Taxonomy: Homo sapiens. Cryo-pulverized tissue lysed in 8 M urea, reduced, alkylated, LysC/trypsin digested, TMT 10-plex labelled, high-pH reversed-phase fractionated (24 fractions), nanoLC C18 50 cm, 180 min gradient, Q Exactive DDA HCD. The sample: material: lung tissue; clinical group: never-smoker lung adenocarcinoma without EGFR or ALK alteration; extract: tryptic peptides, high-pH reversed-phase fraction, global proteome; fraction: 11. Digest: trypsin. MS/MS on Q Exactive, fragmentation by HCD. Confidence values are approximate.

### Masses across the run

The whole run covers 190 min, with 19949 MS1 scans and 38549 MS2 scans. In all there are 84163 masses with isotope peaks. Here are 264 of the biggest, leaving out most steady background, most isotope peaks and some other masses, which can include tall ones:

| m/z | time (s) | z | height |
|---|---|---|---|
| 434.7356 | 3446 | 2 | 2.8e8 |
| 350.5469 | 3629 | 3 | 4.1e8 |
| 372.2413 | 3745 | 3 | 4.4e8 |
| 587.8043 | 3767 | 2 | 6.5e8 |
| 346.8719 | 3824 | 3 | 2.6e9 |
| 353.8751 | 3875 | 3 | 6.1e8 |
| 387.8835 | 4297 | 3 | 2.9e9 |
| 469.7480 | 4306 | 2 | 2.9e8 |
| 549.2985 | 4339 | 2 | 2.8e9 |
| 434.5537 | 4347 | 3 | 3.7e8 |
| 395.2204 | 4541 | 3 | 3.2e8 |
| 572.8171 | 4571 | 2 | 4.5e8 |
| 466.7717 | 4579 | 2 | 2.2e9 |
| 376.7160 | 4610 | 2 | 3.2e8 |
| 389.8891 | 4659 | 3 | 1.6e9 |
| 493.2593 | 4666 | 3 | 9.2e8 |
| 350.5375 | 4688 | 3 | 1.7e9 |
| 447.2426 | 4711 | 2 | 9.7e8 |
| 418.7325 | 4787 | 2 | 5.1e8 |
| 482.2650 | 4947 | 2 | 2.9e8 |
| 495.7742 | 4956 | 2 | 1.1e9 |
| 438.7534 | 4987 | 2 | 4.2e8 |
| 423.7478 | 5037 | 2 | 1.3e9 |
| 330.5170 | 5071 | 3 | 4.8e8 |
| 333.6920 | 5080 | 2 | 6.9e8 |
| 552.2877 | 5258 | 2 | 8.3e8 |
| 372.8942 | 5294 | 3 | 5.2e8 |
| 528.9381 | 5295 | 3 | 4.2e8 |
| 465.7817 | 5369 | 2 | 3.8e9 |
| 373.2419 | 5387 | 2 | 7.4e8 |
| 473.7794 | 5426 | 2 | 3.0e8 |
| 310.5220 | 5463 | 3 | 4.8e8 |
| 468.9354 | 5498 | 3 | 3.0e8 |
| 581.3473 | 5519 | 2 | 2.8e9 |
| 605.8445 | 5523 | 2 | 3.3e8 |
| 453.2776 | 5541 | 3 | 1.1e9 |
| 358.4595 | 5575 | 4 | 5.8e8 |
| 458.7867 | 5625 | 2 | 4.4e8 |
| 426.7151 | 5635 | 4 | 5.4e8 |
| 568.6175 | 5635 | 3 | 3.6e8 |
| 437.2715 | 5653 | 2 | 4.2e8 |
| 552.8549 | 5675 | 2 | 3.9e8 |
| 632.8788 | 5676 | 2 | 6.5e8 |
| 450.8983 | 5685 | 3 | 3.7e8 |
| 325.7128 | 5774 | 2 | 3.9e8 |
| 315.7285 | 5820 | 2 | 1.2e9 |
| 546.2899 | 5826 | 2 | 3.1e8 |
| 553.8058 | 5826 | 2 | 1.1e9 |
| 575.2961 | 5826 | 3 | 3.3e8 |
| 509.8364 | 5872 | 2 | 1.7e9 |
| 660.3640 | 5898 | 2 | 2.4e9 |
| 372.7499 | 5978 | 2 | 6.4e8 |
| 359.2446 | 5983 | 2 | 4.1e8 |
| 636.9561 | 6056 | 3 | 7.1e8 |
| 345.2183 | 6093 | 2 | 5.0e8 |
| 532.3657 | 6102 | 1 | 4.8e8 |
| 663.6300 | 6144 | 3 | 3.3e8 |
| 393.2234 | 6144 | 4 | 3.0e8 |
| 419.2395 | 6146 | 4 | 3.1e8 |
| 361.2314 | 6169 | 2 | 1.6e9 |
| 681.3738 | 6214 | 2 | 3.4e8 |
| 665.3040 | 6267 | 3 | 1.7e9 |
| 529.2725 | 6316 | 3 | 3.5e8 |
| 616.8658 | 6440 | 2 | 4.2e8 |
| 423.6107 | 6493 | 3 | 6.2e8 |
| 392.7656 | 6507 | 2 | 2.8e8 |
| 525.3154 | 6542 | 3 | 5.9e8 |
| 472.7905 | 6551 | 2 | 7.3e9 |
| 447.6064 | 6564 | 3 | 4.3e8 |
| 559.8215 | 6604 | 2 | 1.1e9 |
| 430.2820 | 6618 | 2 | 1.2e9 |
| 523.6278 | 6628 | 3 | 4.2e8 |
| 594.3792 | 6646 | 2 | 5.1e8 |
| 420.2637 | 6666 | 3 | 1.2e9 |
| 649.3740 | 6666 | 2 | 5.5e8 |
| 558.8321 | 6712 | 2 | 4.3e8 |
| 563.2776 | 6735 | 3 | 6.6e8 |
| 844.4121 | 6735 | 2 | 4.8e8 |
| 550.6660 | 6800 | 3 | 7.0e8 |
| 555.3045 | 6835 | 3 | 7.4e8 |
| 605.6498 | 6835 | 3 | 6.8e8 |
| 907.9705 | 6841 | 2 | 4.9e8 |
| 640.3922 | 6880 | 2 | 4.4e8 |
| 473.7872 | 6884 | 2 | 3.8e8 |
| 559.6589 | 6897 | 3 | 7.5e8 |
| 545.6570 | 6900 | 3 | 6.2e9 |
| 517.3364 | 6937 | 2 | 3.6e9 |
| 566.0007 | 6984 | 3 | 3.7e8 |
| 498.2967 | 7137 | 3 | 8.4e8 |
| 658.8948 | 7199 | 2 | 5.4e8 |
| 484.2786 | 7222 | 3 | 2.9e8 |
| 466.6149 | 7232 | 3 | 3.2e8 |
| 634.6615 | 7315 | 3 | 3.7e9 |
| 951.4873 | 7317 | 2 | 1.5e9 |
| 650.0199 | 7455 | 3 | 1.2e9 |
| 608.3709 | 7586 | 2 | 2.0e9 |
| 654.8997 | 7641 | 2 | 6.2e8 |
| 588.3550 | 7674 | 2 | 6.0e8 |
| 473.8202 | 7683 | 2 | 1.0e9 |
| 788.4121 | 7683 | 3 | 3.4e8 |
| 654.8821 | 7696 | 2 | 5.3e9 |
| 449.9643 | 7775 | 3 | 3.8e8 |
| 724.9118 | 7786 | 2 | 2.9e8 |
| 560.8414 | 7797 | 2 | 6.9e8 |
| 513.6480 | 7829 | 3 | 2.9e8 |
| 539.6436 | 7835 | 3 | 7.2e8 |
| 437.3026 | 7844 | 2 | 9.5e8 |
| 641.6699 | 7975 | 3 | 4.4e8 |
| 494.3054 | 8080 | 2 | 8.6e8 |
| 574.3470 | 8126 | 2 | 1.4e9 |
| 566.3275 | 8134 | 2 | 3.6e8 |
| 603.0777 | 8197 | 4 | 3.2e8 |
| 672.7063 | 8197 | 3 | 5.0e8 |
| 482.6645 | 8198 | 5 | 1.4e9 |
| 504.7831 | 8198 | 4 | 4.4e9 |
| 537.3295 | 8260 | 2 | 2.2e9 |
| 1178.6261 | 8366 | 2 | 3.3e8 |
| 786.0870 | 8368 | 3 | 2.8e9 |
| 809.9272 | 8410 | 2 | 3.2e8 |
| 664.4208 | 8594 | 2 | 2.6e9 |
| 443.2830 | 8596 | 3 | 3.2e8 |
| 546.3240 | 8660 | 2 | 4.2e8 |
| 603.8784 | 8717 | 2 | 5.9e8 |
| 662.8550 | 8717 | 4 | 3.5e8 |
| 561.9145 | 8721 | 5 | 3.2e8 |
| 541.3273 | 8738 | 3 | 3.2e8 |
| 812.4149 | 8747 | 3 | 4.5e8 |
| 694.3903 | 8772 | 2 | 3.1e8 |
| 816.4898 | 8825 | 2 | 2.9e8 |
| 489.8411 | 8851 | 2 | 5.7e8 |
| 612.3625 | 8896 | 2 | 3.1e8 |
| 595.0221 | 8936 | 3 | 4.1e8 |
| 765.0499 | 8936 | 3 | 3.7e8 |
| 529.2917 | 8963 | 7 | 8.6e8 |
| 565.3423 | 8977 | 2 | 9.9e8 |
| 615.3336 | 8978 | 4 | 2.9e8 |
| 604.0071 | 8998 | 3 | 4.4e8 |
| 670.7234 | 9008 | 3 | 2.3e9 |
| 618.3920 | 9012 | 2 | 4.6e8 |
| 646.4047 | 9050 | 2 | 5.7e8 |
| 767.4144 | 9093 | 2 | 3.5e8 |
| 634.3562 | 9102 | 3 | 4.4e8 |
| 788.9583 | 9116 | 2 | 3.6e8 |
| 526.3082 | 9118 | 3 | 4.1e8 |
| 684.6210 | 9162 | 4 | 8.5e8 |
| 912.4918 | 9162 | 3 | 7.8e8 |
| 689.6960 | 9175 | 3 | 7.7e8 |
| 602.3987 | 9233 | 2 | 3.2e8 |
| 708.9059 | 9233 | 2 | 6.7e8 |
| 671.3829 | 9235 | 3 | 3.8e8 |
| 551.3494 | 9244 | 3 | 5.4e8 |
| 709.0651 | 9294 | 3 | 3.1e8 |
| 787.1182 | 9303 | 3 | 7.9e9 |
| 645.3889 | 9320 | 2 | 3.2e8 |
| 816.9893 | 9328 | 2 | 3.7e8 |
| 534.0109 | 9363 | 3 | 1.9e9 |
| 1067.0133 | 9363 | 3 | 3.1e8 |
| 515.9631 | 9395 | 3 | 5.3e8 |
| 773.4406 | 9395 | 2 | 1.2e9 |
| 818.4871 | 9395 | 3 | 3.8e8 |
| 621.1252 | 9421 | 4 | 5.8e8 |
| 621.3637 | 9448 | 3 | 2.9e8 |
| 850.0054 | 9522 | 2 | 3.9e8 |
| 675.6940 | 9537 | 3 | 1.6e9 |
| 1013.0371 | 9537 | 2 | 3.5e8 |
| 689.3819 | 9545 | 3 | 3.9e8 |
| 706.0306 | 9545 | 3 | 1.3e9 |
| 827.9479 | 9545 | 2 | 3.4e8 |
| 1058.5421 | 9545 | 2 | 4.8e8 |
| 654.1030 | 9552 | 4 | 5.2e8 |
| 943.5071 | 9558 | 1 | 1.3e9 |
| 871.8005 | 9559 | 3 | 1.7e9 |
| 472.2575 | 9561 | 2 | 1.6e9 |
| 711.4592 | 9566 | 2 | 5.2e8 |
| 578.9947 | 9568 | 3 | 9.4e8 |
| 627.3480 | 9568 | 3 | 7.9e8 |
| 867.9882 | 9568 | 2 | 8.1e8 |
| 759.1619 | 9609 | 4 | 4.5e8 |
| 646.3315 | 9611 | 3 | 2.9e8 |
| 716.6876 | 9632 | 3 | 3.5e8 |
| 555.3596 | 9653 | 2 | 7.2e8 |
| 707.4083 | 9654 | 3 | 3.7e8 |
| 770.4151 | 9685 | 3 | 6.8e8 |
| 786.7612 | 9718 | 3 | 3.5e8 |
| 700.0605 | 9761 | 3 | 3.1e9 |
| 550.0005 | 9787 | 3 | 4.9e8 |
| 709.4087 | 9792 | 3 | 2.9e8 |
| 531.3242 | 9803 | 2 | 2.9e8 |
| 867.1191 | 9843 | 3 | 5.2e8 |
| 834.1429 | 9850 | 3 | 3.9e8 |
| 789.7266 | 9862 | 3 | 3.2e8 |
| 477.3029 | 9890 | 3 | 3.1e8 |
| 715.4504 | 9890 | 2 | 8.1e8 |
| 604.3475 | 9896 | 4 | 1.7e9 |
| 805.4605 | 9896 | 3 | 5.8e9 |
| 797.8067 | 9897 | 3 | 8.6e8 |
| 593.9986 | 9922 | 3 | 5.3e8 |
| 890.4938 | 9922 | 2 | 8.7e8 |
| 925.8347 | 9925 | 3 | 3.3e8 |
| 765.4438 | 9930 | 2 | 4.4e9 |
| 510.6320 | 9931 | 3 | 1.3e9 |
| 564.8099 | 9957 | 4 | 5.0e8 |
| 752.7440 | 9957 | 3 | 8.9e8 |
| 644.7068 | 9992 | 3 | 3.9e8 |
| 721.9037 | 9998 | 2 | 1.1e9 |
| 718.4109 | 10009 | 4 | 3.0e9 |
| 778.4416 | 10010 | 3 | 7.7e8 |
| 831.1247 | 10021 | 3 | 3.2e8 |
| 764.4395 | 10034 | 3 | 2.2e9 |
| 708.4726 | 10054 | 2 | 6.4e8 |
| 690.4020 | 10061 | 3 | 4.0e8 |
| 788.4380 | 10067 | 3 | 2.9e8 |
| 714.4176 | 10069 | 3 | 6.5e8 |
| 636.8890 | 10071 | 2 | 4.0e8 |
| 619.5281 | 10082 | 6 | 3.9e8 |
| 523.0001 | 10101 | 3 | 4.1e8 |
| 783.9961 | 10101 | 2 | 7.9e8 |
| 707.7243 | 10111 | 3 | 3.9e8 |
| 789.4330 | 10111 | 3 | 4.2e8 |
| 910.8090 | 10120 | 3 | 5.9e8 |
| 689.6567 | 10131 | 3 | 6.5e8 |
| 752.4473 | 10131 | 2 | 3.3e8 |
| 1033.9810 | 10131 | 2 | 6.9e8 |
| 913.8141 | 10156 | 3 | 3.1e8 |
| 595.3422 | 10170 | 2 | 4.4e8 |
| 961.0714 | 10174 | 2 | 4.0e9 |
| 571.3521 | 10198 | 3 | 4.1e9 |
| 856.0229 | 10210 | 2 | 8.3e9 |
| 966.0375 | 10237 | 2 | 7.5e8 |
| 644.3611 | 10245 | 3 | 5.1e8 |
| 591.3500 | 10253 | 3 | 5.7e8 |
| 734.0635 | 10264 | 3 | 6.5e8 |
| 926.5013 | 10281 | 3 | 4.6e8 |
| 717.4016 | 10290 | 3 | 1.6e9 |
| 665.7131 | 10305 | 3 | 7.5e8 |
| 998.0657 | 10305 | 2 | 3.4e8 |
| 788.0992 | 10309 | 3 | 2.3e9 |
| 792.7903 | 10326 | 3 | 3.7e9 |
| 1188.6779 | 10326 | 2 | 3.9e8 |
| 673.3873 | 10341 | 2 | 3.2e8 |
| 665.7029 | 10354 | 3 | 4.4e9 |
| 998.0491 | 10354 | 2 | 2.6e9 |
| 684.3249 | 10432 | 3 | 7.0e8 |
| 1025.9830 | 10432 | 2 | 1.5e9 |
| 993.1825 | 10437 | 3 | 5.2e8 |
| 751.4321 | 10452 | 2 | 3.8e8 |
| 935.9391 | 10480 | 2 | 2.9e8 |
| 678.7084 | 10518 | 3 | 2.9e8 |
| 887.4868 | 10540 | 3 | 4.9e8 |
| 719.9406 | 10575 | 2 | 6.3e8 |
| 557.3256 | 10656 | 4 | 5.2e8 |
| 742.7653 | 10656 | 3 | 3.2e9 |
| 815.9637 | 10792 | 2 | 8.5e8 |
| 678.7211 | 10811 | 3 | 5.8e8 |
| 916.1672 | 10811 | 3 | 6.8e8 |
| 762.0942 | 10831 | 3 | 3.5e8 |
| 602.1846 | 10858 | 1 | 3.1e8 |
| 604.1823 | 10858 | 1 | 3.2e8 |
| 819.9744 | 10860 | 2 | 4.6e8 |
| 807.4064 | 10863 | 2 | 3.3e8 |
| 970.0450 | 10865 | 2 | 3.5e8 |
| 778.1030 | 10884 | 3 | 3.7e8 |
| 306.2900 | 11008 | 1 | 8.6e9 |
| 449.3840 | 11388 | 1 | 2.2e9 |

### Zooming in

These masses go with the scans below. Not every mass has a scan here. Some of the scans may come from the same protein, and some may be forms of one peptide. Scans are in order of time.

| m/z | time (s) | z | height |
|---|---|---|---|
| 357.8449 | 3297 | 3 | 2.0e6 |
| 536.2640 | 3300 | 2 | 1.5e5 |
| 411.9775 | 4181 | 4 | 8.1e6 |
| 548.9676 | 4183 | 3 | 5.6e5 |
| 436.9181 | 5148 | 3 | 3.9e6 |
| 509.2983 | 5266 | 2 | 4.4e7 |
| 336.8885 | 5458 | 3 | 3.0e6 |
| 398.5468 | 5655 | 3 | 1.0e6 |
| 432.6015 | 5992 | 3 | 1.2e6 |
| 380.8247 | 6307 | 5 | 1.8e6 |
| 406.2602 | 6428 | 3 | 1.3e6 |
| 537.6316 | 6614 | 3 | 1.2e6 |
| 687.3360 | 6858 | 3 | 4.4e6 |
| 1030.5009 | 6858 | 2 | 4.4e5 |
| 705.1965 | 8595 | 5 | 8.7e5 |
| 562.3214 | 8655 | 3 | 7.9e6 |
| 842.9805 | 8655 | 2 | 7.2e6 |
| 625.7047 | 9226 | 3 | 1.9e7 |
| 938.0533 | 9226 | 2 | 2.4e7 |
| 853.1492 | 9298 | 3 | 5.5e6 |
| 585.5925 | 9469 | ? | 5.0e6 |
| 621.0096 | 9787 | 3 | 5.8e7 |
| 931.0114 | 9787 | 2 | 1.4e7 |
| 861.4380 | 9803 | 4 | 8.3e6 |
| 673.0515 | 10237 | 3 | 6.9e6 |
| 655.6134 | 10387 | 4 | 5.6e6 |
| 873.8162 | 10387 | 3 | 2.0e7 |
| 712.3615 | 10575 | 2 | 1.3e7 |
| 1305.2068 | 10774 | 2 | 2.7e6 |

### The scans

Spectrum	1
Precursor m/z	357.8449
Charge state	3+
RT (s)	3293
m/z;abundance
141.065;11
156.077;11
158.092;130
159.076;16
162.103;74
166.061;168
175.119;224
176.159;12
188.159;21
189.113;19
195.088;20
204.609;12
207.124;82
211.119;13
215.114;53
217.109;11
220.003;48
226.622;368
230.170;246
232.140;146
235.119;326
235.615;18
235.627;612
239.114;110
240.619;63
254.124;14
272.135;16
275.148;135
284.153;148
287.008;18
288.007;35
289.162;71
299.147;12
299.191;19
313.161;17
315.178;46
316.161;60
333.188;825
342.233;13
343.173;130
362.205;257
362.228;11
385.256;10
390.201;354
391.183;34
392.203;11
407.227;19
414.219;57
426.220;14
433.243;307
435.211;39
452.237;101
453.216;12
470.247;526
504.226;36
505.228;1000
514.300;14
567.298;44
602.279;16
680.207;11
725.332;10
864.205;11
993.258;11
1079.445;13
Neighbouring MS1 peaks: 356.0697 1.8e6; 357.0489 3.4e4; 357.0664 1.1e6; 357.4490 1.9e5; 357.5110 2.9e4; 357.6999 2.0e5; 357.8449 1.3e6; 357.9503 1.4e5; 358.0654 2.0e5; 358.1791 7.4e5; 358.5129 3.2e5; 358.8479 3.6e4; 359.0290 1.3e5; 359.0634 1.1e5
ID: [TMT6plex]-C[Carbamidomethyl]DPHTGR
Certainty: 99%
Source protein: Laminin subunit alpha-5 (LAMA5, O15230) (or a close relative)
Identified fragments:
int TG-H2O	141.065
y1-NH3	158.092
int TG	159.076
y1	175.119
int PH-CO	207.124
int HT-CO	211.119
y2-NH3	215.114
y4-H2O++	226.622
tag ion	230.170
y2	232.140
int PH	235.119
y4++	235.627
int HT	239.114
y5-H2O++	275.148
y5++	284.153
y3-H2O	315.178
y3-NH3	316.161
y3	333.188
a1	362.205
b1	390.201
y4-H2O	452.237
y4-NH3	453.216
y4	470.247
b2	505.228
y5	567.298
b3	602.279

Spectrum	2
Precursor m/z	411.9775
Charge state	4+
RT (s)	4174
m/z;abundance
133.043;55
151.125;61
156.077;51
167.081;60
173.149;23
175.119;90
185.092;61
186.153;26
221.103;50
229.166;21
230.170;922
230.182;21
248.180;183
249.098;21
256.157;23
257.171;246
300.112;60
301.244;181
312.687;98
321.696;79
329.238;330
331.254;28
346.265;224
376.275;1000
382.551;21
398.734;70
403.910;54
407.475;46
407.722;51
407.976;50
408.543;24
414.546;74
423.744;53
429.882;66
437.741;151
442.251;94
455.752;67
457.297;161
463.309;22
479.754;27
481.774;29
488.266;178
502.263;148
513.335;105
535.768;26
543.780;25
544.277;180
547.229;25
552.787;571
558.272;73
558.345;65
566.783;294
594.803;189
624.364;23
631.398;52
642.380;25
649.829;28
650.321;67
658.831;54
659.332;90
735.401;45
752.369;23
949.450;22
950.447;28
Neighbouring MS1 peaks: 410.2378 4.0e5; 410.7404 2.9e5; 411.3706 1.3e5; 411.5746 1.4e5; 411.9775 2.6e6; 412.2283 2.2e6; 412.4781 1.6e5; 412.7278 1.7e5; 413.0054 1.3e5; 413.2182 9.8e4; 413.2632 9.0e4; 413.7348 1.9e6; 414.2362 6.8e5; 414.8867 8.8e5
ID: [TMT6plex]-VQTC[Carbamidomethyl]REEHK[TMT6plex]
Certainty: 99%
Source protein: High mobility group protein B1 (HMGB1, P09429) (or a close relative)
Identified fragments:
imm C(cam)	133.043
tag ion	230.170
y2++	257.171
a1	301.244
y3-H2O++	312.687
b1	329.238
y1	376.275
p-H2O++++	407.475
p-NH3++++	407.722
p-NH3++++ isotope	407.976
b5++	437.741
y5-NH3++	455.752
b2	457.297
b6++	502.263
y2	513.335
y6-NH3++	535.768
y6++	544.277
int TC[Carbamidomethyl]RE	547.229
b7-NH3++	558.272
b3	558.345
b7++	566.783
y7++	594.803
y3-H2O	624.364
y3	642.380
y8-H2O++	649.829
y8-NH3++	650.321
y8++	658.831

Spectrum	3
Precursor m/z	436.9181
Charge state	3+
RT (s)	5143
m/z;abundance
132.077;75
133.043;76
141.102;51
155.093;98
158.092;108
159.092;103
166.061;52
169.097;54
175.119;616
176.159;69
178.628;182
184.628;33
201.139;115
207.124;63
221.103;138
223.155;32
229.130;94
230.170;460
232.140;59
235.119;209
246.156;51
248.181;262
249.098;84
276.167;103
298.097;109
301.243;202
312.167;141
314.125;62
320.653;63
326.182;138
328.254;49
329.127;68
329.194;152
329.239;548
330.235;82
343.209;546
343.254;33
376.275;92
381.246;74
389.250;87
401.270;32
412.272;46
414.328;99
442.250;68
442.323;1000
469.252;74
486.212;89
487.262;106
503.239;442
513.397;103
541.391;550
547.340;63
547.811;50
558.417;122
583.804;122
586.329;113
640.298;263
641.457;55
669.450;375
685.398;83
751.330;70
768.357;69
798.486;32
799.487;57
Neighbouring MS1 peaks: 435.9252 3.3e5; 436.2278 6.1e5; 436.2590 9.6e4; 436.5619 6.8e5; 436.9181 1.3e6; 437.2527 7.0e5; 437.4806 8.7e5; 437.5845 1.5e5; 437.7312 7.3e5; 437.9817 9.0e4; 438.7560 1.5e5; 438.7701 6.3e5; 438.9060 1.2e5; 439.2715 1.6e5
ID: [TMT6plex]-VLVQHC[Carbamidomethyl]PAR
Certainty: 99%
Source protein: Lysine-specific demethylase 2A (KDM2A, Q9Y2K7)
Identified fragments:
imm C(cam)	133.043
int PA-CO	141.102
y1-NH3	158.092
int PA	169.097
y1	175.119
y2-NH3	229.130
tag ion	230.170
y2	246.156
int HC[Carbamidomethyl]	298.097
a1	301.243
y5++	320.653
y3-NH3	326.182
int C[Carbamidomethyl]PA	329.127
b1	329.239
y3	343.209
a2	414.328
b2	442.323
y4-NH3	486.212
y4	503.239
a3	513.397
b3	541.391
y5	640.298
a4	641.457
b4	669.450
y6-NH3	751.330
y6	768.357

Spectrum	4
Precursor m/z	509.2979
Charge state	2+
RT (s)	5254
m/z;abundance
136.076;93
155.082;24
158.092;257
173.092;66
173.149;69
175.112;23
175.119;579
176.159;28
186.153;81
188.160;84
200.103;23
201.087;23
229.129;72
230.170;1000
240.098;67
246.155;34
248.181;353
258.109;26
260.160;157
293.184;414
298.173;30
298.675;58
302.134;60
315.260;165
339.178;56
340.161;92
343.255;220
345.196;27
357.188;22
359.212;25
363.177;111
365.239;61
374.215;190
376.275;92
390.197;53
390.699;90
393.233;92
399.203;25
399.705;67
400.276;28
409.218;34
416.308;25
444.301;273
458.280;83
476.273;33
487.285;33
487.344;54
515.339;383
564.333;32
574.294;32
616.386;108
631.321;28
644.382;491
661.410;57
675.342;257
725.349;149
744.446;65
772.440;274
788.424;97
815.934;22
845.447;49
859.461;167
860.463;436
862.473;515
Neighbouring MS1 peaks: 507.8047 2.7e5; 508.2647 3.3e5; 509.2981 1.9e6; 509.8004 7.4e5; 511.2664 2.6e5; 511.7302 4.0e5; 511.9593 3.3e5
ID: [TMT6plex]-LTAEQAR
Certainty: 99%
Source protein: Laminin subunit alpha-5 (LAMA5, O15230)
Identified fragments:
y1-NH3	158.092
y1	175.119
y2-NH3	229.129
tag ion	230.170
y2	246.155
int TAE	302.134
a1	315.260
b1	343.255
y3-NH3	357.188
y3	374.215
a2	416.308
b2	444.301
a3	487.344
b3	515.339
y5	574.294
a4	616.386
b4	644.382
y6	675.342
a5	744.446
b5	772.440

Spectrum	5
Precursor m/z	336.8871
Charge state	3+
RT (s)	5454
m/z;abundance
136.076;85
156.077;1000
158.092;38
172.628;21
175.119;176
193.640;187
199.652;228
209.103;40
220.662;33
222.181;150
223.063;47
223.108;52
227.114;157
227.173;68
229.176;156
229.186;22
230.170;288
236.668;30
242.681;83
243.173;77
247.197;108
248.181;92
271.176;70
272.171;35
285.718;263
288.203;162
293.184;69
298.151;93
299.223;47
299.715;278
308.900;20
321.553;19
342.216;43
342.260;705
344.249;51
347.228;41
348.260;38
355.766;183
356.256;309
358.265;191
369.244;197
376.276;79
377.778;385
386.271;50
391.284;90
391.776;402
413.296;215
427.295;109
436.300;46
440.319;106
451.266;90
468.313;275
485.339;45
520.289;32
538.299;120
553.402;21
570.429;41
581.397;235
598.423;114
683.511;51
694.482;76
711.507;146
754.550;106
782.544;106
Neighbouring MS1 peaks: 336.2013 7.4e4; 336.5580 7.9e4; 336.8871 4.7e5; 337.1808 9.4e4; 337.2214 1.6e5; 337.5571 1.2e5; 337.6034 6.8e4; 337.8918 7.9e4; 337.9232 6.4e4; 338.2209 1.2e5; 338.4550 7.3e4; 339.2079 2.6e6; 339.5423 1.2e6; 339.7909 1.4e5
ID: [TMT6plex]-RVLIAAH
Certainty: 98%
Source protein: Phosphoglycerate mutase 1 (PGAM1, P18669) (or a close relative)
Identified fragments:
y1	156.077
b1++	193.640
y2-H2O	209.103
y2	227.114
int LI	227.173
tag ion	230.170
b2++	243.173
y3	298.151
b3++	299.715
b4++	356.256
b1	386.271
b5++	391.776
b6++	427.295
b2-NH3	468.313
b2	485.339
a3	570.429
b3-NH3	581.397
b3	598.423
a4	683.511
b4-NH3	694.482
b4	711.507
a5	754.550
b5	782.544

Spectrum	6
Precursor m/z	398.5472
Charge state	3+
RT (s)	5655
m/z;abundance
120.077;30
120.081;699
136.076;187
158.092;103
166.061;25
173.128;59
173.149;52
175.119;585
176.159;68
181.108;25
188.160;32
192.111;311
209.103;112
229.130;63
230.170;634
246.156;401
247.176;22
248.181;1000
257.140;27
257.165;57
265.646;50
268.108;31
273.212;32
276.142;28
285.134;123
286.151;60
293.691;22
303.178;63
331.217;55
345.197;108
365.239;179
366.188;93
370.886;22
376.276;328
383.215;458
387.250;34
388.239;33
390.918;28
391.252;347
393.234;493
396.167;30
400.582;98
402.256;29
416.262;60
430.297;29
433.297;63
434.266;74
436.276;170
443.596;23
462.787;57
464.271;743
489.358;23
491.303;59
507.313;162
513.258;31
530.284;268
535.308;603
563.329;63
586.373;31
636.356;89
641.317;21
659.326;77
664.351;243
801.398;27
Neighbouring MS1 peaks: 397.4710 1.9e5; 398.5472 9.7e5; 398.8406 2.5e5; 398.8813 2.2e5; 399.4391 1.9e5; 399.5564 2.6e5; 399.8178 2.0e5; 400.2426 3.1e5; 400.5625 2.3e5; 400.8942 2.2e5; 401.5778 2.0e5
ID: [TMT6plex]-YAAEFHAR
Certainty: 99%
Source protein: Target of EGR1 protein 1 (TOE1, Q96GM8)
Identified fragments:
imm F	120.081
imm Y	136.076
y1-NH3	158.092
y1	175.119
int HA-CO	181.108
y3++	192.111
int HA	209.103
y2-NH3	229.130
tag ion	230.170
y2	246.156
int FH-CO	257.140
y4++	265.646
int FH	285.134
a1	365.239
y3-NH3	366.188
y3	383.215
b1	393.234
a2	436.276
b2	464.271
a3	507.313
y4-NH3	513.258
y4	530.284
b3	535.308
a4	636.356
y5-H2O	641.317
y5	659.326
b4	664.351
y7	801.398

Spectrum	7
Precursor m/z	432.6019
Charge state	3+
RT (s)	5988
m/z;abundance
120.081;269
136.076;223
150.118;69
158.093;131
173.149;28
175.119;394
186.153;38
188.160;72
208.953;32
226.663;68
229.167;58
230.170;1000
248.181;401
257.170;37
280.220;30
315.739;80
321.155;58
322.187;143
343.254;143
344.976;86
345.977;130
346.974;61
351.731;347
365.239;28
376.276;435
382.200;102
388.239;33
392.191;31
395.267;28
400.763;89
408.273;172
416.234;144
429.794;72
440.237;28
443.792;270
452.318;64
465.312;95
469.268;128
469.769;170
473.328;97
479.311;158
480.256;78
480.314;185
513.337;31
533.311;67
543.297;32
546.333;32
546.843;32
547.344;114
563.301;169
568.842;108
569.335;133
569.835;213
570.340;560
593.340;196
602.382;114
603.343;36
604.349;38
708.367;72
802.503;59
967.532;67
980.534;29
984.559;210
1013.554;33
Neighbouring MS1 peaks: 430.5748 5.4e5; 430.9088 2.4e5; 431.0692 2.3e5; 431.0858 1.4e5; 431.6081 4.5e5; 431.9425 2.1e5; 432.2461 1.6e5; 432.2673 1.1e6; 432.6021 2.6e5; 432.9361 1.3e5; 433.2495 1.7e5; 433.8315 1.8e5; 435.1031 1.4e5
ID: [TMT6plex]-K[TMT6plex]DIAAYR at M+1
Certainty: 99%
Source protein: High mobility group protein B1 (HMGB1, P09429) (or a close relative)
Identified fragments:
imm Y	136.076
y1-NH3	158.093
y1	175.119
tag ion	230.170
y2-NH3	321.155
b2++	351.731
y3-NH3	392.191
b3++	408.273
b4++	443.792
b5++	479.311
y4	480.256
y5	593.340
y6	708.367

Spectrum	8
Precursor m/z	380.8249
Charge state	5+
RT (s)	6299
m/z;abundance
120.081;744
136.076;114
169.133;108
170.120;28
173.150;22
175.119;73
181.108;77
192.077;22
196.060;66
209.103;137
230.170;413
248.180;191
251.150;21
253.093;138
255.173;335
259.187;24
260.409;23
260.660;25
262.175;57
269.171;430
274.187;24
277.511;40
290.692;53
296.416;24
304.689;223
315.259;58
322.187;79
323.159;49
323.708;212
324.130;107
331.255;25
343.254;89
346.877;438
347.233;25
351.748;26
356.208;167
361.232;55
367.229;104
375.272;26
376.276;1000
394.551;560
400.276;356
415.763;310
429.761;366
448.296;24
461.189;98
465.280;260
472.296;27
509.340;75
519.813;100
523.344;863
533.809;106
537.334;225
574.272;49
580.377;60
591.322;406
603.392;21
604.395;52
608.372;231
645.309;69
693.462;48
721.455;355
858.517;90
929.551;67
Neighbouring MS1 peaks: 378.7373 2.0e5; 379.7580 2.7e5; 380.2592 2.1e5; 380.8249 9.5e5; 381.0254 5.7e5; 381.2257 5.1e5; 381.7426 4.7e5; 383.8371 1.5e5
ID: [TMT6plex]-IGHALHAHDPVFK[TMT6plex]
Certainty: 99%
Source protein: Phytanoyl-CoA dioxygenase domain-containing protein 1 (PHYHD1, Q5SRE7)
Identified fragments:
imm F	120.081
int HA-CO	181.108
int HA	209.103
tag ion	230.170
int LH	251.150
int HD	253.093
y2++	262.175
b3++	269.171
b4++	304.689
a1	315.259
int HAL	322.187
int AHD	324.130
b1	343.254
b8+++	356.208
b5++	361.232
y1	376.276
b9+++	394.551
b2	400.276
b6++	429.761
int HAHD	461.189
b7++	465.280
a3	509.340
y2	523.344
b8++	533.809
b3	537.334
a4	580.377
b9++	591.322
b4	608.372
a5	693.462
b5	721.455
b6	858.517
b7	929.551

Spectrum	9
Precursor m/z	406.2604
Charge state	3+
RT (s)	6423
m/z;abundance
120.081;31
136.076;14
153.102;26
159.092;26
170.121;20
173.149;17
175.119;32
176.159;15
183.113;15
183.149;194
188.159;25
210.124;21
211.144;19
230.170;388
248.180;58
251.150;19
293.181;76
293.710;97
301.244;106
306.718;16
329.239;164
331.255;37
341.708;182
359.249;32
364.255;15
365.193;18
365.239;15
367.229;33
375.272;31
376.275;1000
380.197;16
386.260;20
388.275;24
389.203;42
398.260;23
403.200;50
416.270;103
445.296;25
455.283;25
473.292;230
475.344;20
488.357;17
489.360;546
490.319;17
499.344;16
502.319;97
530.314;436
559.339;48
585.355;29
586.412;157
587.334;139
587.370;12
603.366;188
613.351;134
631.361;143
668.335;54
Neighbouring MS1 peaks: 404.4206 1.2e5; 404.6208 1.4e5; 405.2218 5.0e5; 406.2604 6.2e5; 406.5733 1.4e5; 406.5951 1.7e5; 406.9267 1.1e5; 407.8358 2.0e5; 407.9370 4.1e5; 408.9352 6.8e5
ID: [TMT6plex]-VSGGTPIK[TMT6plex]
Certainty: 99%
Source protein: Gamma-adducin (ADD3, Q9UEY8)
Identified fragments:
int PI-CO	183.149
int PI	211.144
tag ion	230.170
y3++	293.710
a1	301.244
b1	329.239
y1-NH3	359.249
y1	376.275
a2	388.275
b2-H2O	398.260
b2	416.270
a3	445.296
b3-H2O	455.283
b3	473.292
y2	489.360
a4	502.319
b4	530.314
y3	586.412
a5	603.366
b5-H2O	613.351
b5	631.361

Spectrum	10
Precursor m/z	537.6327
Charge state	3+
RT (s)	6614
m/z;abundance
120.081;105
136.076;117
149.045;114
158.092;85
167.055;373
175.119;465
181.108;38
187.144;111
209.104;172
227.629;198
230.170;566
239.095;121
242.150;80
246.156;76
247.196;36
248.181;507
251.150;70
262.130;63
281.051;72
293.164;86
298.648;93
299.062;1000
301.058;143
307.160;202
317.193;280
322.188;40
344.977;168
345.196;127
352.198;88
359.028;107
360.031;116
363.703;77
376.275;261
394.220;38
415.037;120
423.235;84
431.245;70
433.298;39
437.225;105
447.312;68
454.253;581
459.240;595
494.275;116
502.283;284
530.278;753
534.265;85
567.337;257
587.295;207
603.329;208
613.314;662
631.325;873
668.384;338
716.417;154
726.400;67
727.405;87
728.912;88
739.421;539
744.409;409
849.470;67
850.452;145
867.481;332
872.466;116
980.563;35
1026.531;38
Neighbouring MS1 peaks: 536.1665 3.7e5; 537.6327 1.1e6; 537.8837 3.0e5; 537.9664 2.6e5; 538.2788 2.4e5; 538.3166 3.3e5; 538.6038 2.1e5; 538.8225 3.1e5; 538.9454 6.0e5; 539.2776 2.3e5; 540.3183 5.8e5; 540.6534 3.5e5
ID: [TMT6plex]-DNATLQATLHAAR
Certainty: 99%
Source protein: Laminin subunit alpha-5 (LAMA5, O15230)
Identified fragments:
y1-NH3	158.092
y1	175.119
int HA-CO	181.108
int HA	209.104
y4++	227.629
tag ion	230.170
int LQ	242.150
y2	246.156
int LH	251.150
y3	317.193
int LHA	322.188
b1	345.196
int TLH	352.198
int ATLH	423.235
a2	431.245
y4-NH3	437.225
y4	454.253
b2	459.240
a3	502.283
b3	530.278
y5	567.337
a4	603.329
b4-H2O	613.314
b4	631.325
y6	668.384
a5	716.417
b5-H2O	726.400
y7	739.421
b5	744.409
y8-H2O	849.470
y8-NH3	850.452
y8	867.481
b6	872.466
y9	980.563

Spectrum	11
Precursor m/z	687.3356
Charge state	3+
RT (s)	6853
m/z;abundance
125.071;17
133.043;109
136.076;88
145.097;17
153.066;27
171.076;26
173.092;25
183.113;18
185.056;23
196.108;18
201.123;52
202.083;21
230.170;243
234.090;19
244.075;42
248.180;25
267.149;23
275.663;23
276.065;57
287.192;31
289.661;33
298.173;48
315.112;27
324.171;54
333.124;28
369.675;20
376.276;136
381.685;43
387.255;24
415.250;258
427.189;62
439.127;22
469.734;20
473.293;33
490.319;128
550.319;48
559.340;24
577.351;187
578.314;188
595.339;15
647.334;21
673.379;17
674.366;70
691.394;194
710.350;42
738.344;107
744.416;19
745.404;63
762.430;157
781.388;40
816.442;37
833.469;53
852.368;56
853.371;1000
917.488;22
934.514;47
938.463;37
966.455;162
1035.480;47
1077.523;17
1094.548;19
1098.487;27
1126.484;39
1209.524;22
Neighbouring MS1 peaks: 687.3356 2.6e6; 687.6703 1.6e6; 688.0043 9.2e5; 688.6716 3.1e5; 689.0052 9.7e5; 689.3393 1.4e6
ID: [TMT6plex]-GQYC[Carbamidomethyl]DIC[Carbamidomethyl]TAANSNK[TMT6plex]
Certainty: 99%
Source protein: Laminin subunit alpha-5 (LAMA5, O15230)
Identified fragments:
imm C(cam)	133.043
imm Y	136.076
int TA-CO	145.097
int TA	173.092
int NS	202.083
tag ion	230.170
int C[Carbamidomethyl]D	276.065
b1	287.192
int C[Carbamidomethyl]TA-H2O	315.112
int C[Carbamidomethyl]TA	333.124
y1	376.276
a2	387.255
b2	415.250
int YC[Carbamidomethyl]D	439.127
y2-NH3	473.293
y2	490.319
a3	550.319
y3-H2O	559.340
y3	577.351
b3	578.314
y4-H2O	673.379
y4-NH3	674.366
y4	691.394
a4	710.350
b4	738.344
y5-H2O	744.416
y5-NH3	745.404
y5	762.430
y6-NH3	816.442
y6	833.469
b5	853.371
y7-NH3	917.488
y7	934.514
a6	938.463
b6	966.455
y8-NH3	1077.523
y8	1094.548
a7	1098.487
b7	1126.484
b8-H2O	1209.524

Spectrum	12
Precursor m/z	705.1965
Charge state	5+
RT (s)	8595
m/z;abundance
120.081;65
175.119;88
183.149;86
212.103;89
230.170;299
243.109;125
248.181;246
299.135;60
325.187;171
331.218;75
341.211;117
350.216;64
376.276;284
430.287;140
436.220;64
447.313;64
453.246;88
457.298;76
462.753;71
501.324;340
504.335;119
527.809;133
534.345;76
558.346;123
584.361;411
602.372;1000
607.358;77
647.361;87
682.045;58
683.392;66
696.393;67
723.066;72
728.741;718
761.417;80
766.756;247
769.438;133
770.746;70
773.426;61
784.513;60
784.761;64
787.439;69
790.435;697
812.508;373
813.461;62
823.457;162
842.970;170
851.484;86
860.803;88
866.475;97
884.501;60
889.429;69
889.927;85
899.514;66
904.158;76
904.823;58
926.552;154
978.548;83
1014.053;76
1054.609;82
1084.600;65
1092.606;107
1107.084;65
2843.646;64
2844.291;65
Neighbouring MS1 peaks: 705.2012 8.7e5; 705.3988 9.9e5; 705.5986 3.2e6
ID: [TMT6plex]-TVATPLNQVANPNSAIFGGARPREEVVQK[TMT6plex]
Certainty: 99%
Source protein: Eukaryotic translation initiation factor 4H (EIF4H, Q15056)
Identified fragments:
imm F	120.081
int NP	212.103
tag ion	230.170
int NQ	243.109
int PNS	299.135
int PLN	325.187
b1	331.218
y1	376.276
b2	430.287
int PLNQ	453.246
b3	501.324
y2	504.335
b4-H2O	584.361
b4	602.372
y8++	607.358
y17+++	696.393
y18+++	728.741
y19+++	766.756
y12-NH3++	769.438
a6	784.513
y20+++	790.435
b6	812.508
y21+++	823.457
y13-NH3++	842.970
y13++	851.484
y14-NH3++	899.514
y23+++	904.158
b7	926.552
y16-NH3++	978.548
b8	1054.609
y18++	1092.606

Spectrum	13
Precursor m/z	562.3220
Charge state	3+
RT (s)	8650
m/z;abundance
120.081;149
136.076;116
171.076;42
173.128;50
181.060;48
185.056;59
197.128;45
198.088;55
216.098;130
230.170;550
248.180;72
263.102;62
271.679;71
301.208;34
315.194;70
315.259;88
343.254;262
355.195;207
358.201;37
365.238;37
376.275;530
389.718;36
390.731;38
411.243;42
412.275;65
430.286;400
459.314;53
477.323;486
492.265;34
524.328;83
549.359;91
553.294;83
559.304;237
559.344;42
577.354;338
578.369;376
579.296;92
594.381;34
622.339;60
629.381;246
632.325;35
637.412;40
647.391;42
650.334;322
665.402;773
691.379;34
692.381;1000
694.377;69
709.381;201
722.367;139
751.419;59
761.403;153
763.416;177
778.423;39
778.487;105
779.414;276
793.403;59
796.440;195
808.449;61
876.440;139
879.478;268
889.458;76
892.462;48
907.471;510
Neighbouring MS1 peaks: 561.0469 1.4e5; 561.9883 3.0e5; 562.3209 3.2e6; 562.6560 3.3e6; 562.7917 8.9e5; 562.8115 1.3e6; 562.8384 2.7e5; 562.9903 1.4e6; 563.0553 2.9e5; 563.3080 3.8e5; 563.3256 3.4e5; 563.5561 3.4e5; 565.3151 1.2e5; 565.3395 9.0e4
ID: [TMT6plex]-ISFDSQISTTK[TMT6plex]
Certainty: 99%
Source protein: Laminin subunit alpha-5 (LAMA5, O15230)
Identified fragments:
imm F	120.081
int SQ-H2O	198.088
int SQ	216.098
tag ion	230.170
int FD	263.102
a1	315.259
b1	343.254
y1	376.275
b2-H2O	412.275
b2	430.286
y2-H2O	459.314
y2	477.323
a3	549.359
b3-H2O	559.344
b3	577.354
y3	578.369
y4-H2O	647.391
y4	665.402
b4	692.381
a5	751.419
b5-H2O	761.403
y5	778.487
b5	779.414
a6	879.478
b6-H2O	889.458
b6	907.471

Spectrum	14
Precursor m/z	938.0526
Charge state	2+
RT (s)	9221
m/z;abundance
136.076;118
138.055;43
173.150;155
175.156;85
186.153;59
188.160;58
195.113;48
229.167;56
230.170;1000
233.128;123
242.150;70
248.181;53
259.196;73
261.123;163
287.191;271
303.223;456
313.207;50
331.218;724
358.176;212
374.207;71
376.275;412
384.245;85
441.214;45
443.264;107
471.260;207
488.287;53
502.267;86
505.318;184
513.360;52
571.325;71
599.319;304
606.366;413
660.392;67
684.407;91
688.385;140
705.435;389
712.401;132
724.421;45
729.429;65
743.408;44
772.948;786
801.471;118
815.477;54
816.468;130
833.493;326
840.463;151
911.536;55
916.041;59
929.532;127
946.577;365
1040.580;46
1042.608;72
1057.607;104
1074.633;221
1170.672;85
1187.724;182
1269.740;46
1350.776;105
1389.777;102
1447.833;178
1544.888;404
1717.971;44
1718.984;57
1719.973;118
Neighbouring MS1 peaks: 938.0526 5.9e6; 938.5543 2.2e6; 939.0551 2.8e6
ID: [TMT6plex]-TPPYLQLQVTEK[TMT6plex]
Certainty: 99%
Source protein: Laminin subunit alpha-5 (LAMA5, O15230)
Identified fragments:
imm Y	136.076
int PP	195.113
tag ion	230.170
int PY-CO	233.128
int LQ	242.150
int PY	261.123
a1	303.223
b1	331.218
int PPY	358.176
int PYL	374.207
y1	376.275
int PPYL	471.260
y2-NH3	488.287
int PYLQ	502.267
y2	505.318
int PPYLQ	599.319
y3	606.366
a4	660.392
b4	688.385
y4	705.435
int PPYLQL	712.401
y10++	724.421
int PYLQLQ	743.408
y11++	772.948
b5	801.471
y5-H2O	815.477
y5-NH3	816.468
y5	833.493
b6	929.532
y6	946.577
b7	1042.608
y7-NH3	1057.607
y7	1074.633
b8	1170.672
y8	1187.724
b9	1269.740
y9	1350.776
y10	1447.833
y11	1544.888

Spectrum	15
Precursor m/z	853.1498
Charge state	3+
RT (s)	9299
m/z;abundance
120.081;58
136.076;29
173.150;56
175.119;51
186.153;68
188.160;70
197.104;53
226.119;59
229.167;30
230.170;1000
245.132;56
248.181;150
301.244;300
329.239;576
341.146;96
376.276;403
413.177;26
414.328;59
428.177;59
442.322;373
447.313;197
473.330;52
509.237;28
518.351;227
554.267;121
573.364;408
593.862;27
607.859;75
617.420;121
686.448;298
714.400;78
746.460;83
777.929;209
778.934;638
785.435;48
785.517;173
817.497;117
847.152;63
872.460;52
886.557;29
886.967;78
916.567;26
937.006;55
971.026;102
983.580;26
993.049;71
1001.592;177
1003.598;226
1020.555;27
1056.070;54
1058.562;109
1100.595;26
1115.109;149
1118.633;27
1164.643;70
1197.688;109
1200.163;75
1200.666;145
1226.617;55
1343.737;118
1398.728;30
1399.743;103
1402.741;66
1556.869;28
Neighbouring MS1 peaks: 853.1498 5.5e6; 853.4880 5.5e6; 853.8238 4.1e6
ID: [TMT6plex]-VIMIVTDGRPQDSVAEVAAK[TMT6plex]
Certainty: 99%
Source protein: Matrilin-2 (MATN2, O00339)
Identified fragments:
int PQ	226.119
tag ion	230.170
int IM	245.132
a1	301.244
b1	329.239
int PQD	341.146
y1	376.276
a2	414.328
int PQDS	428.177
b2	442.322
y2	447.313
y3	518.351
b3	573.364
b9++	607.859
y4	617.420
b4	686.448
y5	746.460
b12++	777.929
y13++	778.934
b5	785.517
y6	817.497
p-H2O+++	847.152
b6	886.557
y15++	886.967
y7	916.567
b16++	971.026
b7-H2O	983.580
y17++	993.049
b7	1001.592
y8	1003.598
b17++	1020.555
b18++	1056.070
y18++	1058.562
y19++	1115.109
y9	1118.633
b9-NH3	1197.688
y11	1343.737
y13	1556.869

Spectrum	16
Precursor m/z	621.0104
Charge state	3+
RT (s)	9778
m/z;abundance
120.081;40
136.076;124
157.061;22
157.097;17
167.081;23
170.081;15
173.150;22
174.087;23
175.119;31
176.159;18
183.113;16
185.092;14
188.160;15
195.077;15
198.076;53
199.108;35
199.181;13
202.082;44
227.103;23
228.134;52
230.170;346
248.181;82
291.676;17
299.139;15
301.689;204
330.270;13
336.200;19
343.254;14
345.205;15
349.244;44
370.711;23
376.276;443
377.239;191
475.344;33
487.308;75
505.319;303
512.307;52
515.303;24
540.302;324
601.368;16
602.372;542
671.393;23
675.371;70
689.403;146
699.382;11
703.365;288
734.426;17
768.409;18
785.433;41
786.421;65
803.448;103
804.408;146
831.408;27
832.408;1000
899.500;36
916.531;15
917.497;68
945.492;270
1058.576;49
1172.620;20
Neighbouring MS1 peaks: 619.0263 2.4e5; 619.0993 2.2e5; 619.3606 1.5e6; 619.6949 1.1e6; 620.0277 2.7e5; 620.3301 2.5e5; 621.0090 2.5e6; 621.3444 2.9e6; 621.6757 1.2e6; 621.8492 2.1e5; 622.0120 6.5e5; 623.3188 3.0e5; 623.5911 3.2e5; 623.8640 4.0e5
ID: [TMT6plex]-FYYEILNSPEK[TMT6plex]
Certainty: 99%
Source protein: 14-3-3 protein zeta/delta (YWHAZ, P63104) (or a close relative)
Identified fragments:
imm F	120.081
imm Y	136.076
int SP-CO	157.097
int SP-H2O	167.081
int NS-CO	174.087
int SP	185.092
int PE-CO	199.108
int NS	202.082
int PE	227.103
int LN	228.134
tag ion	230.170
y3++	301.689
y4-H2O++	336.200
y4++	345.205
a1	349.244
y1	376.276
b1	377.239
y2-H2O	487.308
y2	505.319
a2	512.307
b2	540.302
y3	602.372
y4-H2O	671.393
a3	675.371
y4	689.403
b3	703.365
y5-H2O	785.433
y5-NH3	786.421
y5	803.448
a4	804.408
b4	832.408
y6-NH3	899.500
y6	916.531
a5	917.497
b5	945.492
b6	1058.576
b7	1172.620

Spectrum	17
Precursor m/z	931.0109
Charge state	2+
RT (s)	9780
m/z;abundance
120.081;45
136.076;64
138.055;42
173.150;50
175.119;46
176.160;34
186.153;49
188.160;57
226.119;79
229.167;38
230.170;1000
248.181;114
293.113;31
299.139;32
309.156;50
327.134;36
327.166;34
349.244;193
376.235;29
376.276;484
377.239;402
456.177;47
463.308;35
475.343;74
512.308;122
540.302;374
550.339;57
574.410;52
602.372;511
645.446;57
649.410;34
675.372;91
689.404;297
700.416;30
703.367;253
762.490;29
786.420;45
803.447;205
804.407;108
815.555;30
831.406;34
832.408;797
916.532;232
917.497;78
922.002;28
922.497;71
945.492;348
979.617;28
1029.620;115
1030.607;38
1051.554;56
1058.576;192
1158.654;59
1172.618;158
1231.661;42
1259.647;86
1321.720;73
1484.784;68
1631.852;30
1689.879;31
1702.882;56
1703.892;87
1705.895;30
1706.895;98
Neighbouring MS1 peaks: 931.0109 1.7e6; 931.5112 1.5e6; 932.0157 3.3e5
The same neutral mass as scan 16, at another charge and at about the same time. Recurring here: scan 16's b5, b6, b7, y1, y3, y4, y5 and y6.
ID: [TMT6plex]-FYYEILNSPEK[TMT6plex]
Certainty: 99%
Source protein: 14-3-3 protein zeta/delta (YWHAZ, P63104) (or a close relative)
Identified fragments:
imm F	120.081
imm Y	136.076
tag ion	230.170
int YE	293.113
int YY-CO	299.139
int YY	327.134
a1	349.244
y1	376.276
b1	377.239
int YYE	456.177
a2	512.308
b2	540.302
y3	602.372
a3	675.372
y4	689.404
b3	703.367
y5-NH3	786.420
y5	803.447
b4	832.408
y6	916.532
a5	917.497
p-H2O++	922.002
p-NH3++	922.497
b5	945.492
y7	1029.620
b6	1058.576
y8	1158.654
b7	1172.618
a8	1231.661
b8	1259.647
y9	1321.720
y10	1484.784

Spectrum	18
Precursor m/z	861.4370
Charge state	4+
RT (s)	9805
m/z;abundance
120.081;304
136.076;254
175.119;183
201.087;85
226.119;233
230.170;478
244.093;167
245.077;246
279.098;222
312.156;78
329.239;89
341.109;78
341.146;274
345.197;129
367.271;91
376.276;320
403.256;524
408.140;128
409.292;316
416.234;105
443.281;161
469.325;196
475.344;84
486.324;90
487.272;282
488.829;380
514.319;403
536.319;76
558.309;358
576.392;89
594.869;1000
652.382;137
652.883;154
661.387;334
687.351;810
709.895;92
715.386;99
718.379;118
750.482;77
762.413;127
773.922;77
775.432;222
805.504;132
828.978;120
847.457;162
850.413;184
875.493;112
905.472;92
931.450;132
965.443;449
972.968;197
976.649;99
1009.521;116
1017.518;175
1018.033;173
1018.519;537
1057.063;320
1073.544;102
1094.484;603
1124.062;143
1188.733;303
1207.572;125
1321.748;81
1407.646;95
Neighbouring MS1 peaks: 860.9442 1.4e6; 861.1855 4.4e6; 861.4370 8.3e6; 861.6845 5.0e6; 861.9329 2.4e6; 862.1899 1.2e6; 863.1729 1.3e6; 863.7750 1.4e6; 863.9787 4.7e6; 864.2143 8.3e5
ID: [TMT6plex]-DAAAEYDELAEPQDFQDDPDIIAFRK[TMT6plex] at M+2
Certainty: 90%
Source protein: Dynactin subunit 4 (DCTN4, Q9UJW0)
Identified fragments:
imm F	120.081
imm Y	136.076
int AE	201.087
int PQ	226.119
tag ion	230.170
int QD	244.093
int DE	245.077
int YD	279.098
int PQD	341.146
b1	345.197
y1	376.276
int EYD	408.140
b2	416.234
b3	487.272
y6++	488.829
b4	558.309
y8++	594.869
y9++	652.382
y9++ isotope	652.883
b5	687.351
y10++	709.895
y4	750.482
y11++	773.922
y12++	847.457
b6	850.413
b7	965.443
y6	976.649
y15++	1017.518
y16-NH3++	1073.544
b8	1094.484
y8	1188.733
b9	1207.572
b11	1407.646

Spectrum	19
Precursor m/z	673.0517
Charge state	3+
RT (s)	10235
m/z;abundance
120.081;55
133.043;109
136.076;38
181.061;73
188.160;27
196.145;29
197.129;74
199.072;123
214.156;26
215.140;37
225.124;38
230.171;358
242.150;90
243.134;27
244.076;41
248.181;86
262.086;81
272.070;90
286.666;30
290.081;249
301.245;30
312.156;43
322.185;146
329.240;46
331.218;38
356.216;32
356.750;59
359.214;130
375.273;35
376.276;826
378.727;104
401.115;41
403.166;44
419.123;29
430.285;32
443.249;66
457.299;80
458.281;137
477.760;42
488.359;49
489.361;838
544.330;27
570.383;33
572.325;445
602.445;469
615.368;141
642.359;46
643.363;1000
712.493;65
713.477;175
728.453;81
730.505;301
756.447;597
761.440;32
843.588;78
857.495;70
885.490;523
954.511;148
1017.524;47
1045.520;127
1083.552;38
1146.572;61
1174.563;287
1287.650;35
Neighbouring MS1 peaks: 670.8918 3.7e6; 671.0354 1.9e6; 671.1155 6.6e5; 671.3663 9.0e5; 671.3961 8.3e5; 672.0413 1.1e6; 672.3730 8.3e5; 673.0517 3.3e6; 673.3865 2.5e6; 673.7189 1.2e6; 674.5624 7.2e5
ID: [TMT6plex]-EVNALEC[Carbamidomethyl]EIQLLK[TMT6plex]
Certainty: 99%
Source protein: Mitogen-activated protein kinase kinase kinase 2 (MAP3K2, Q9Y2U5)
Identified fragments:
imm C(cam)	133.043
int IQ-CO	214.156
int LE-CO	215.140
int LE-H2O	225.124
tag ion	230.171
int IQ	242.150
int LE	243.134
int EC[Carbamidomethyl]-CO	262.086
int EC[Carbamidomethyl]-H2O	272.070
int EC[Carbamidomethyl]	290.081
a1	331.218
b1	359.214
y1	376.276
int EC[Carbamidomethyl]E-H2O	401.115
int LEC[Carbamidomethyl]	403.166
int EC[Carbamidomethyl]E	419.123
a2	430.285
b2	458.281
y2	489.361
a3	544.330
b3	572.325
y3	602.445
a4	615.368
b4	643.363
y4-H2O	712.493
y4-NH3	713.477
a5	728.453
y4	730.505
b5	756.447
y5	843.588
a6	857.495
b6	885.490
a7	1017.524
b7	1045.520
a8	1146.572
b8	1174.563
b9	1287.650

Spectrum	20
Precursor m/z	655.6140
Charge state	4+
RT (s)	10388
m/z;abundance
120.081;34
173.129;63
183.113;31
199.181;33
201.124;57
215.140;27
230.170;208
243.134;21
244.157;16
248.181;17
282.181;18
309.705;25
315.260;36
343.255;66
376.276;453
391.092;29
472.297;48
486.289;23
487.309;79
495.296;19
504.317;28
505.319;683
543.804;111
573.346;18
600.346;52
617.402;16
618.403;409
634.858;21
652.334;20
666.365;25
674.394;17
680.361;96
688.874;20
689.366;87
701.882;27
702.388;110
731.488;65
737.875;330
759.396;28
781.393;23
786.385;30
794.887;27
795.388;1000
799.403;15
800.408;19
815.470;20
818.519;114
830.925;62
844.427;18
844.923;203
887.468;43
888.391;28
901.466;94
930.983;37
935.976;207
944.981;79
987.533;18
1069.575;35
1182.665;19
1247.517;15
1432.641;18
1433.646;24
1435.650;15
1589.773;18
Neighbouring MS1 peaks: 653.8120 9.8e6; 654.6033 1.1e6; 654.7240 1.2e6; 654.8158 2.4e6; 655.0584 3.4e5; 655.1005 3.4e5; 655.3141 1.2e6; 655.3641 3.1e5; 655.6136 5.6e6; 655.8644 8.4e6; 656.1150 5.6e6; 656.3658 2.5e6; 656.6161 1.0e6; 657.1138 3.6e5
ID: [TMT6plex]-IETELRDIC[Carbamidomethyl]N[Deamidated]DVLSLLEK[TMT6plex]
Certainty: 99%
Source protein: 14-3-3 protein zeta/delta (YWHAZ, P63104)
Identified fragments:
int LS-CO	173.129
int LS-H2O	183.113
int LS	201.124
int EL-CO	215.140
tag ion	230.170
int EL	243.134
y2-H2O++	244.157
y3++	309.705
a1	315.260
b1	343.255
y1	376.276
int C[Carbamidomethyl]N[Deamidated]D	391.092
b2	472.297
b6++	486.289
y2-H2O	487.309
y2	505.319
b7++	543.804
b3	573.346
b8++	600.346
y3	618.403
a4	674.394
b9++	680.361
y10-H2O++	701.882
b4	702.388
y4	731.488
b10++	737.875
b11-H2O++	786.385
b11++	795.388
b5	815.470
y5	818.519
b12++	844.923
b13++	901.466
b14-H2O++	935.976
b14++	944.981
b7-NH3	1069.575
b8-NH3	1182.665
b11	1589.773

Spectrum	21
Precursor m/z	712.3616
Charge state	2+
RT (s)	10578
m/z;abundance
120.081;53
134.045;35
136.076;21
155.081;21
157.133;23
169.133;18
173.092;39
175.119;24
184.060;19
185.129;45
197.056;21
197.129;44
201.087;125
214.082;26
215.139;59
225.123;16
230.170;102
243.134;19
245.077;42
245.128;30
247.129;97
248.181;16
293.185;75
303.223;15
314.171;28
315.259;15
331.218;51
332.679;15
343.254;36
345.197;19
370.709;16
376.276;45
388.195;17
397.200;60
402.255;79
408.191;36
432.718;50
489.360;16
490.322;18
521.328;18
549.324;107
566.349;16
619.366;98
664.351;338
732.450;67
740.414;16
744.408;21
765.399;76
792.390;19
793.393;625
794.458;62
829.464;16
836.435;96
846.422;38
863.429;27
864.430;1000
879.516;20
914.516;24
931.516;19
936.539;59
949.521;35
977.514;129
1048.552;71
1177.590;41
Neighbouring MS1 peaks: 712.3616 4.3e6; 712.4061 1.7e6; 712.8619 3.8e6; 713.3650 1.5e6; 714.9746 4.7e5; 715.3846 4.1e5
ID: [TMT6plex]-TAFDEAIAELD
Certainty: 99%
Source protein: 14-3-3 protein zeta/delta (YWHAZ, P63104) (or a close relative)
Identified fragments:
imm F	120.081
y1	134.045
int AI-CO	157.133
int EA-CO	173.092
int AI	185.129
int EA	201.087
int EL-CO	215.139
int EL-H2O	225.123
tag ion	230.170
int EL	243.134
int DE	245.077
y2	247.129
a1	303.223
int EAI	314.171
b1	331.218
b2	402.255
a3	521.328
b3	549.324
b4	664.351
a5	765.399
b5	793.393
a6	836.435
b6-H2O	846.422
b6	864.430
a7	949.521
b7	977.514
b8	1048.552
b9	1177.590

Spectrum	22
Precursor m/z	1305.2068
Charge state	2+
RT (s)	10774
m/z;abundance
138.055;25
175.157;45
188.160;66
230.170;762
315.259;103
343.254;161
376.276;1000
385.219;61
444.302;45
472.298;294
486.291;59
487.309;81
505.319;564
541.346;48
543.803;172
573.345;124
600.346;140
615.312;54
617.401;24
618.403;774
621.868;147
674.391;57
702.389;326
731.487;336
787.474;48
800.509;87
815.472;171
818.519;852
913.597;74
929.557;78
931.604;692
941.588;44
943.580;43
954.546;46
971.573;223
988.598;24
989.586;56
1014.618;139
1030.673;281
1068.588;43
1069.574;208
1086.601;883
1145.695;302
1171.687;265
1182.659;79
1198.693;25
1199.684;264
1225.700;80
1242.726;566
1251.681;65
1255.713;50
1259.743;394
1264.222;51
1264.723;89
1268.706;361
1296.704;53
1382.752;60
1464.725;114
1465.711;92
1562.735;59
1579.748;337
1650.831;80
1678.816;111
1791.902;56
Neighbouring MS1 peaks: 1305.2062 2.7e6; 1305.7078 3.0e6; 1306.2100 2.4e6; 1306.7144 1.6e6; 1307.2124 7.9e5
Compared with scan 20, the neutral mass is about 10.03 Da lighter. Recurring here: that scan's b3, b4, b5, y1, y2, y3, y4 and y5. Shifted by that mass: that scan's b11 to 1579.748.
ID: [TMT6plex]-IETELRDIC[Trioxidation]NDVLSLLEK[TMT6plex]
Certainty: 90%
Source protein: 14-3-3 protein zeta/delta (YWHAZ, P63104)
Identified fragments:
tag ion	230.170
a1	315.259
b1	343.254
y1	376.276
int LRD	385.219
a2	444.302
b2	472.298
y2-H2O	487.309
y2	505.319
b3	573.345
y3	618.403
y9-NH3++	621.868
a4	674.391
b4	702.389
y4	731.487
a5	787.474
y5-H2O	800.509
b5	815.472
y5	818.519
y6-H2O	913.597
y6	931.604
a6	943.580
b6-NH3	954.546
b6	971.573
y7	1030.673
b7-H2O	1068.588
y16++	1069.574
b7	1086.601
y8	1145.695
a8	1171.687
b8-NH3	1182.659
b8	1199.684
y9-NH3	1242.726
y9	1259.743
p-NH3++	1296.704
b10	1464.725
b11-NH3	1562.735
b11	1579.748
a12	1650.831
b12	1678.816
b13	1791.902

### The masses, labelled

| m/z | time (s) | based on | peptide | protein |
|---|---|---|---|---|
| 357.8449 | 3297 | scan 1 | [TMT6plex]-C[Carbamidomethyl]DPHTGR | LAMA5 (or a close relative) |
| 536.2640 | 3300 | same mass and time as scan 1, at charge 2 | [TMT6plex]-C[Carbamidomethyl]DPHTGR | LAMA5 (or a close relative) |
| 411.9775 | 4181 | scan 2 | [TMT6plex]-VQTC[Carbamidomethyl]REEHK[TMT6plex] | HMGB1 (or a close relative) |
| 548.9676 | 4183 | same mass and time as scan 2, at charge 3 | [TMT6plex]-VQTC[Carbamidomethyl]REEHK[TMT6plex] | HMGB1 (or a close relative) |
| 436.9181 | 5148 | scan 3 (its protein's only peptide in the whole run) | [TMT6plex]-VLVQHC[Carbamidomethyl]PAR | KDM2A (rests on one peptide) |
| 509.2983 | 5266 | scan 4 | [TMT6plex]-LTAEQAR | LAMA5 |
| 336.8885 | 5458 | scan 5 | [TMT6plex]-RVLIAAH | PGAM1 (or a close relative) |
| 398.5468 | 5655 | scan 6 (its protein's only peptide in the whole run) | [TMT6plex]-YAAEFHAR | TOE1 (rests on one peptide) |
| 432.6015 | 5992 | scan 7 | [TMT6plex]-K[TMT6plex]DIAAYR at M+1 | HMGB1 (or a close relative) |
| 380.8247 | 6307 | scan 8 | [TMT6plex]-IGHALHAHDPVFK[TMT6plex] | PHYHD1 |
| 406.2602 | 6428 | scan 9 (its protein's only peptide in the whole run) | [TMT6plex]-VSGGTPIK[TMT6plex] | ADD3 (rests on one peptide) |
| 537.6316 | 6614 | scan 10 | [TMT6plex]-DNATLQATLHAAR | LAMA5 |
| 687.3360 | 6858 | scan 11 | [TMT6plex]-GQYC[Carbamidomethyl]DIC[Carbamidomethyl]TAANSNK[TMT6plex] | LAMA5 |
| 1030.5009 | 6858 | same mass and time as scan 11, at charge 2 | [TMT6plex]-GQYC[Carbamidomethyl]DIC[Carbamidomethyl]TAANSNK[TMT6plex] | LAMA5 |
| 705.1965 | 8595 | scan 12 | [TMT6plex]-TVATPLNQVANPNSAIFGGARPREEVVQK[TMT6plex] | EIF4H |
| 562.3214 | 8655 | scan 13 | [TMT6plex]-ISFDSQISTTK[TMT6plex] | LAMA5 |
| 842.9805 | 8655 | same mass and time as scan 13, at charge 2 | [TMT6plex]-ISFDSQISTTK[TMT6plex] | LAMA5 |
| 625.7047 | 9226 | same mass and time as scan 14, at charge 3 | [TMT6plex]-TPPYLQLQVTEK[TMT6plex] | LAMA5 |
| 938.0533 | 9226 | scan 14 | [TMT6plex]-TPPYLQLQVTEK[TMT6plex] | LAMA5 |
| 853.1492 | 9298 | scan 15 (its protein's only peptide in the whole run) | [TMT6plex]-VIMIVTDGRPQDSVAEVAAK[TMT6plex] | MATN2 (rests on one peptide) |
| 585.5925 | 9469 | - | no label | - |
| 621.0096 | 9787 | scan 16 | [TMT6plex]-FYYEILNSPEK[TMT6plex] | YWHAZ (or a close relative) |
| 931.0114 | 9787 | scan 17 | [TMT6plex]-FYYEILNSPEK[TMT6plex] | YWHAZ (or a close relative) |
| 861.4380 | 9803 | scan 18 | [TMT6plex]-DAAAEYDELAEPQDFQDDPDIIAFRK[TMT6plex] at M+2 | DCTN4 |
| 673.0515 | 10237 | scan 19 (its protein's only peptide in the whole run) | [TMT6plex]-EVNALEC[Carbamidomethyl]EIQLLK[TMT6plex] | MAP3K2 (rests on one peptide) |
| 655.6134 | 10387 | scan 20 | [TMT6plex]-IETELRDIC[Carbamidomethyl]N[Deamidated]DVLSLLEK[TMT6plex] | YWHAZ |
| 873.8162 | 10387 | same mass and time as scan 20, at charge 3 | [TMT6plex]-IETELRDIC[Carbamidomethyl]N[Deamidated]DVLSLLEK[TMT6plex] | YWHAZ |
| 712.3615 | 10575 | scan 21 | [TMT6plex]-TAFDEAIAELD | YWHAZ (or a close relative) |
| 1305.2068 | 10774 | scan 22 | [TMT6plex]-IETELRDIC[Trioxidation]NDVLSLLEK[TMT6plex] | YWHAZ |

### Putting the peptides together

- Scans 1, 4, 10, 11, 13 and 14: 6 peptides of Laminin subunit alpha-5 (LAMA5, O15230). These scans cover residues 100-113, 1175-1181, 2124-2130, 2422-2434, 2954-2964 and 3566-3577 of its 3695 residues. 1 of the peptides could also come from a close relative.
- Scans 2 and 7: 2 peptides of High mobility group protein B1 (HMGB1, P09429). These scans cover residues 20-28 and 157-163 of its 215 residues. Each could also come from a close relative.
- Scans 16, 17, 20, 21 and 22: 3 peptides of 14-3-3 protein zeta/delta (YWHAZ, P63104). These scans cover residues 86-103, 177-187 and 194-204 of its 245 residues. 2 of the peptides could also come from a close relative.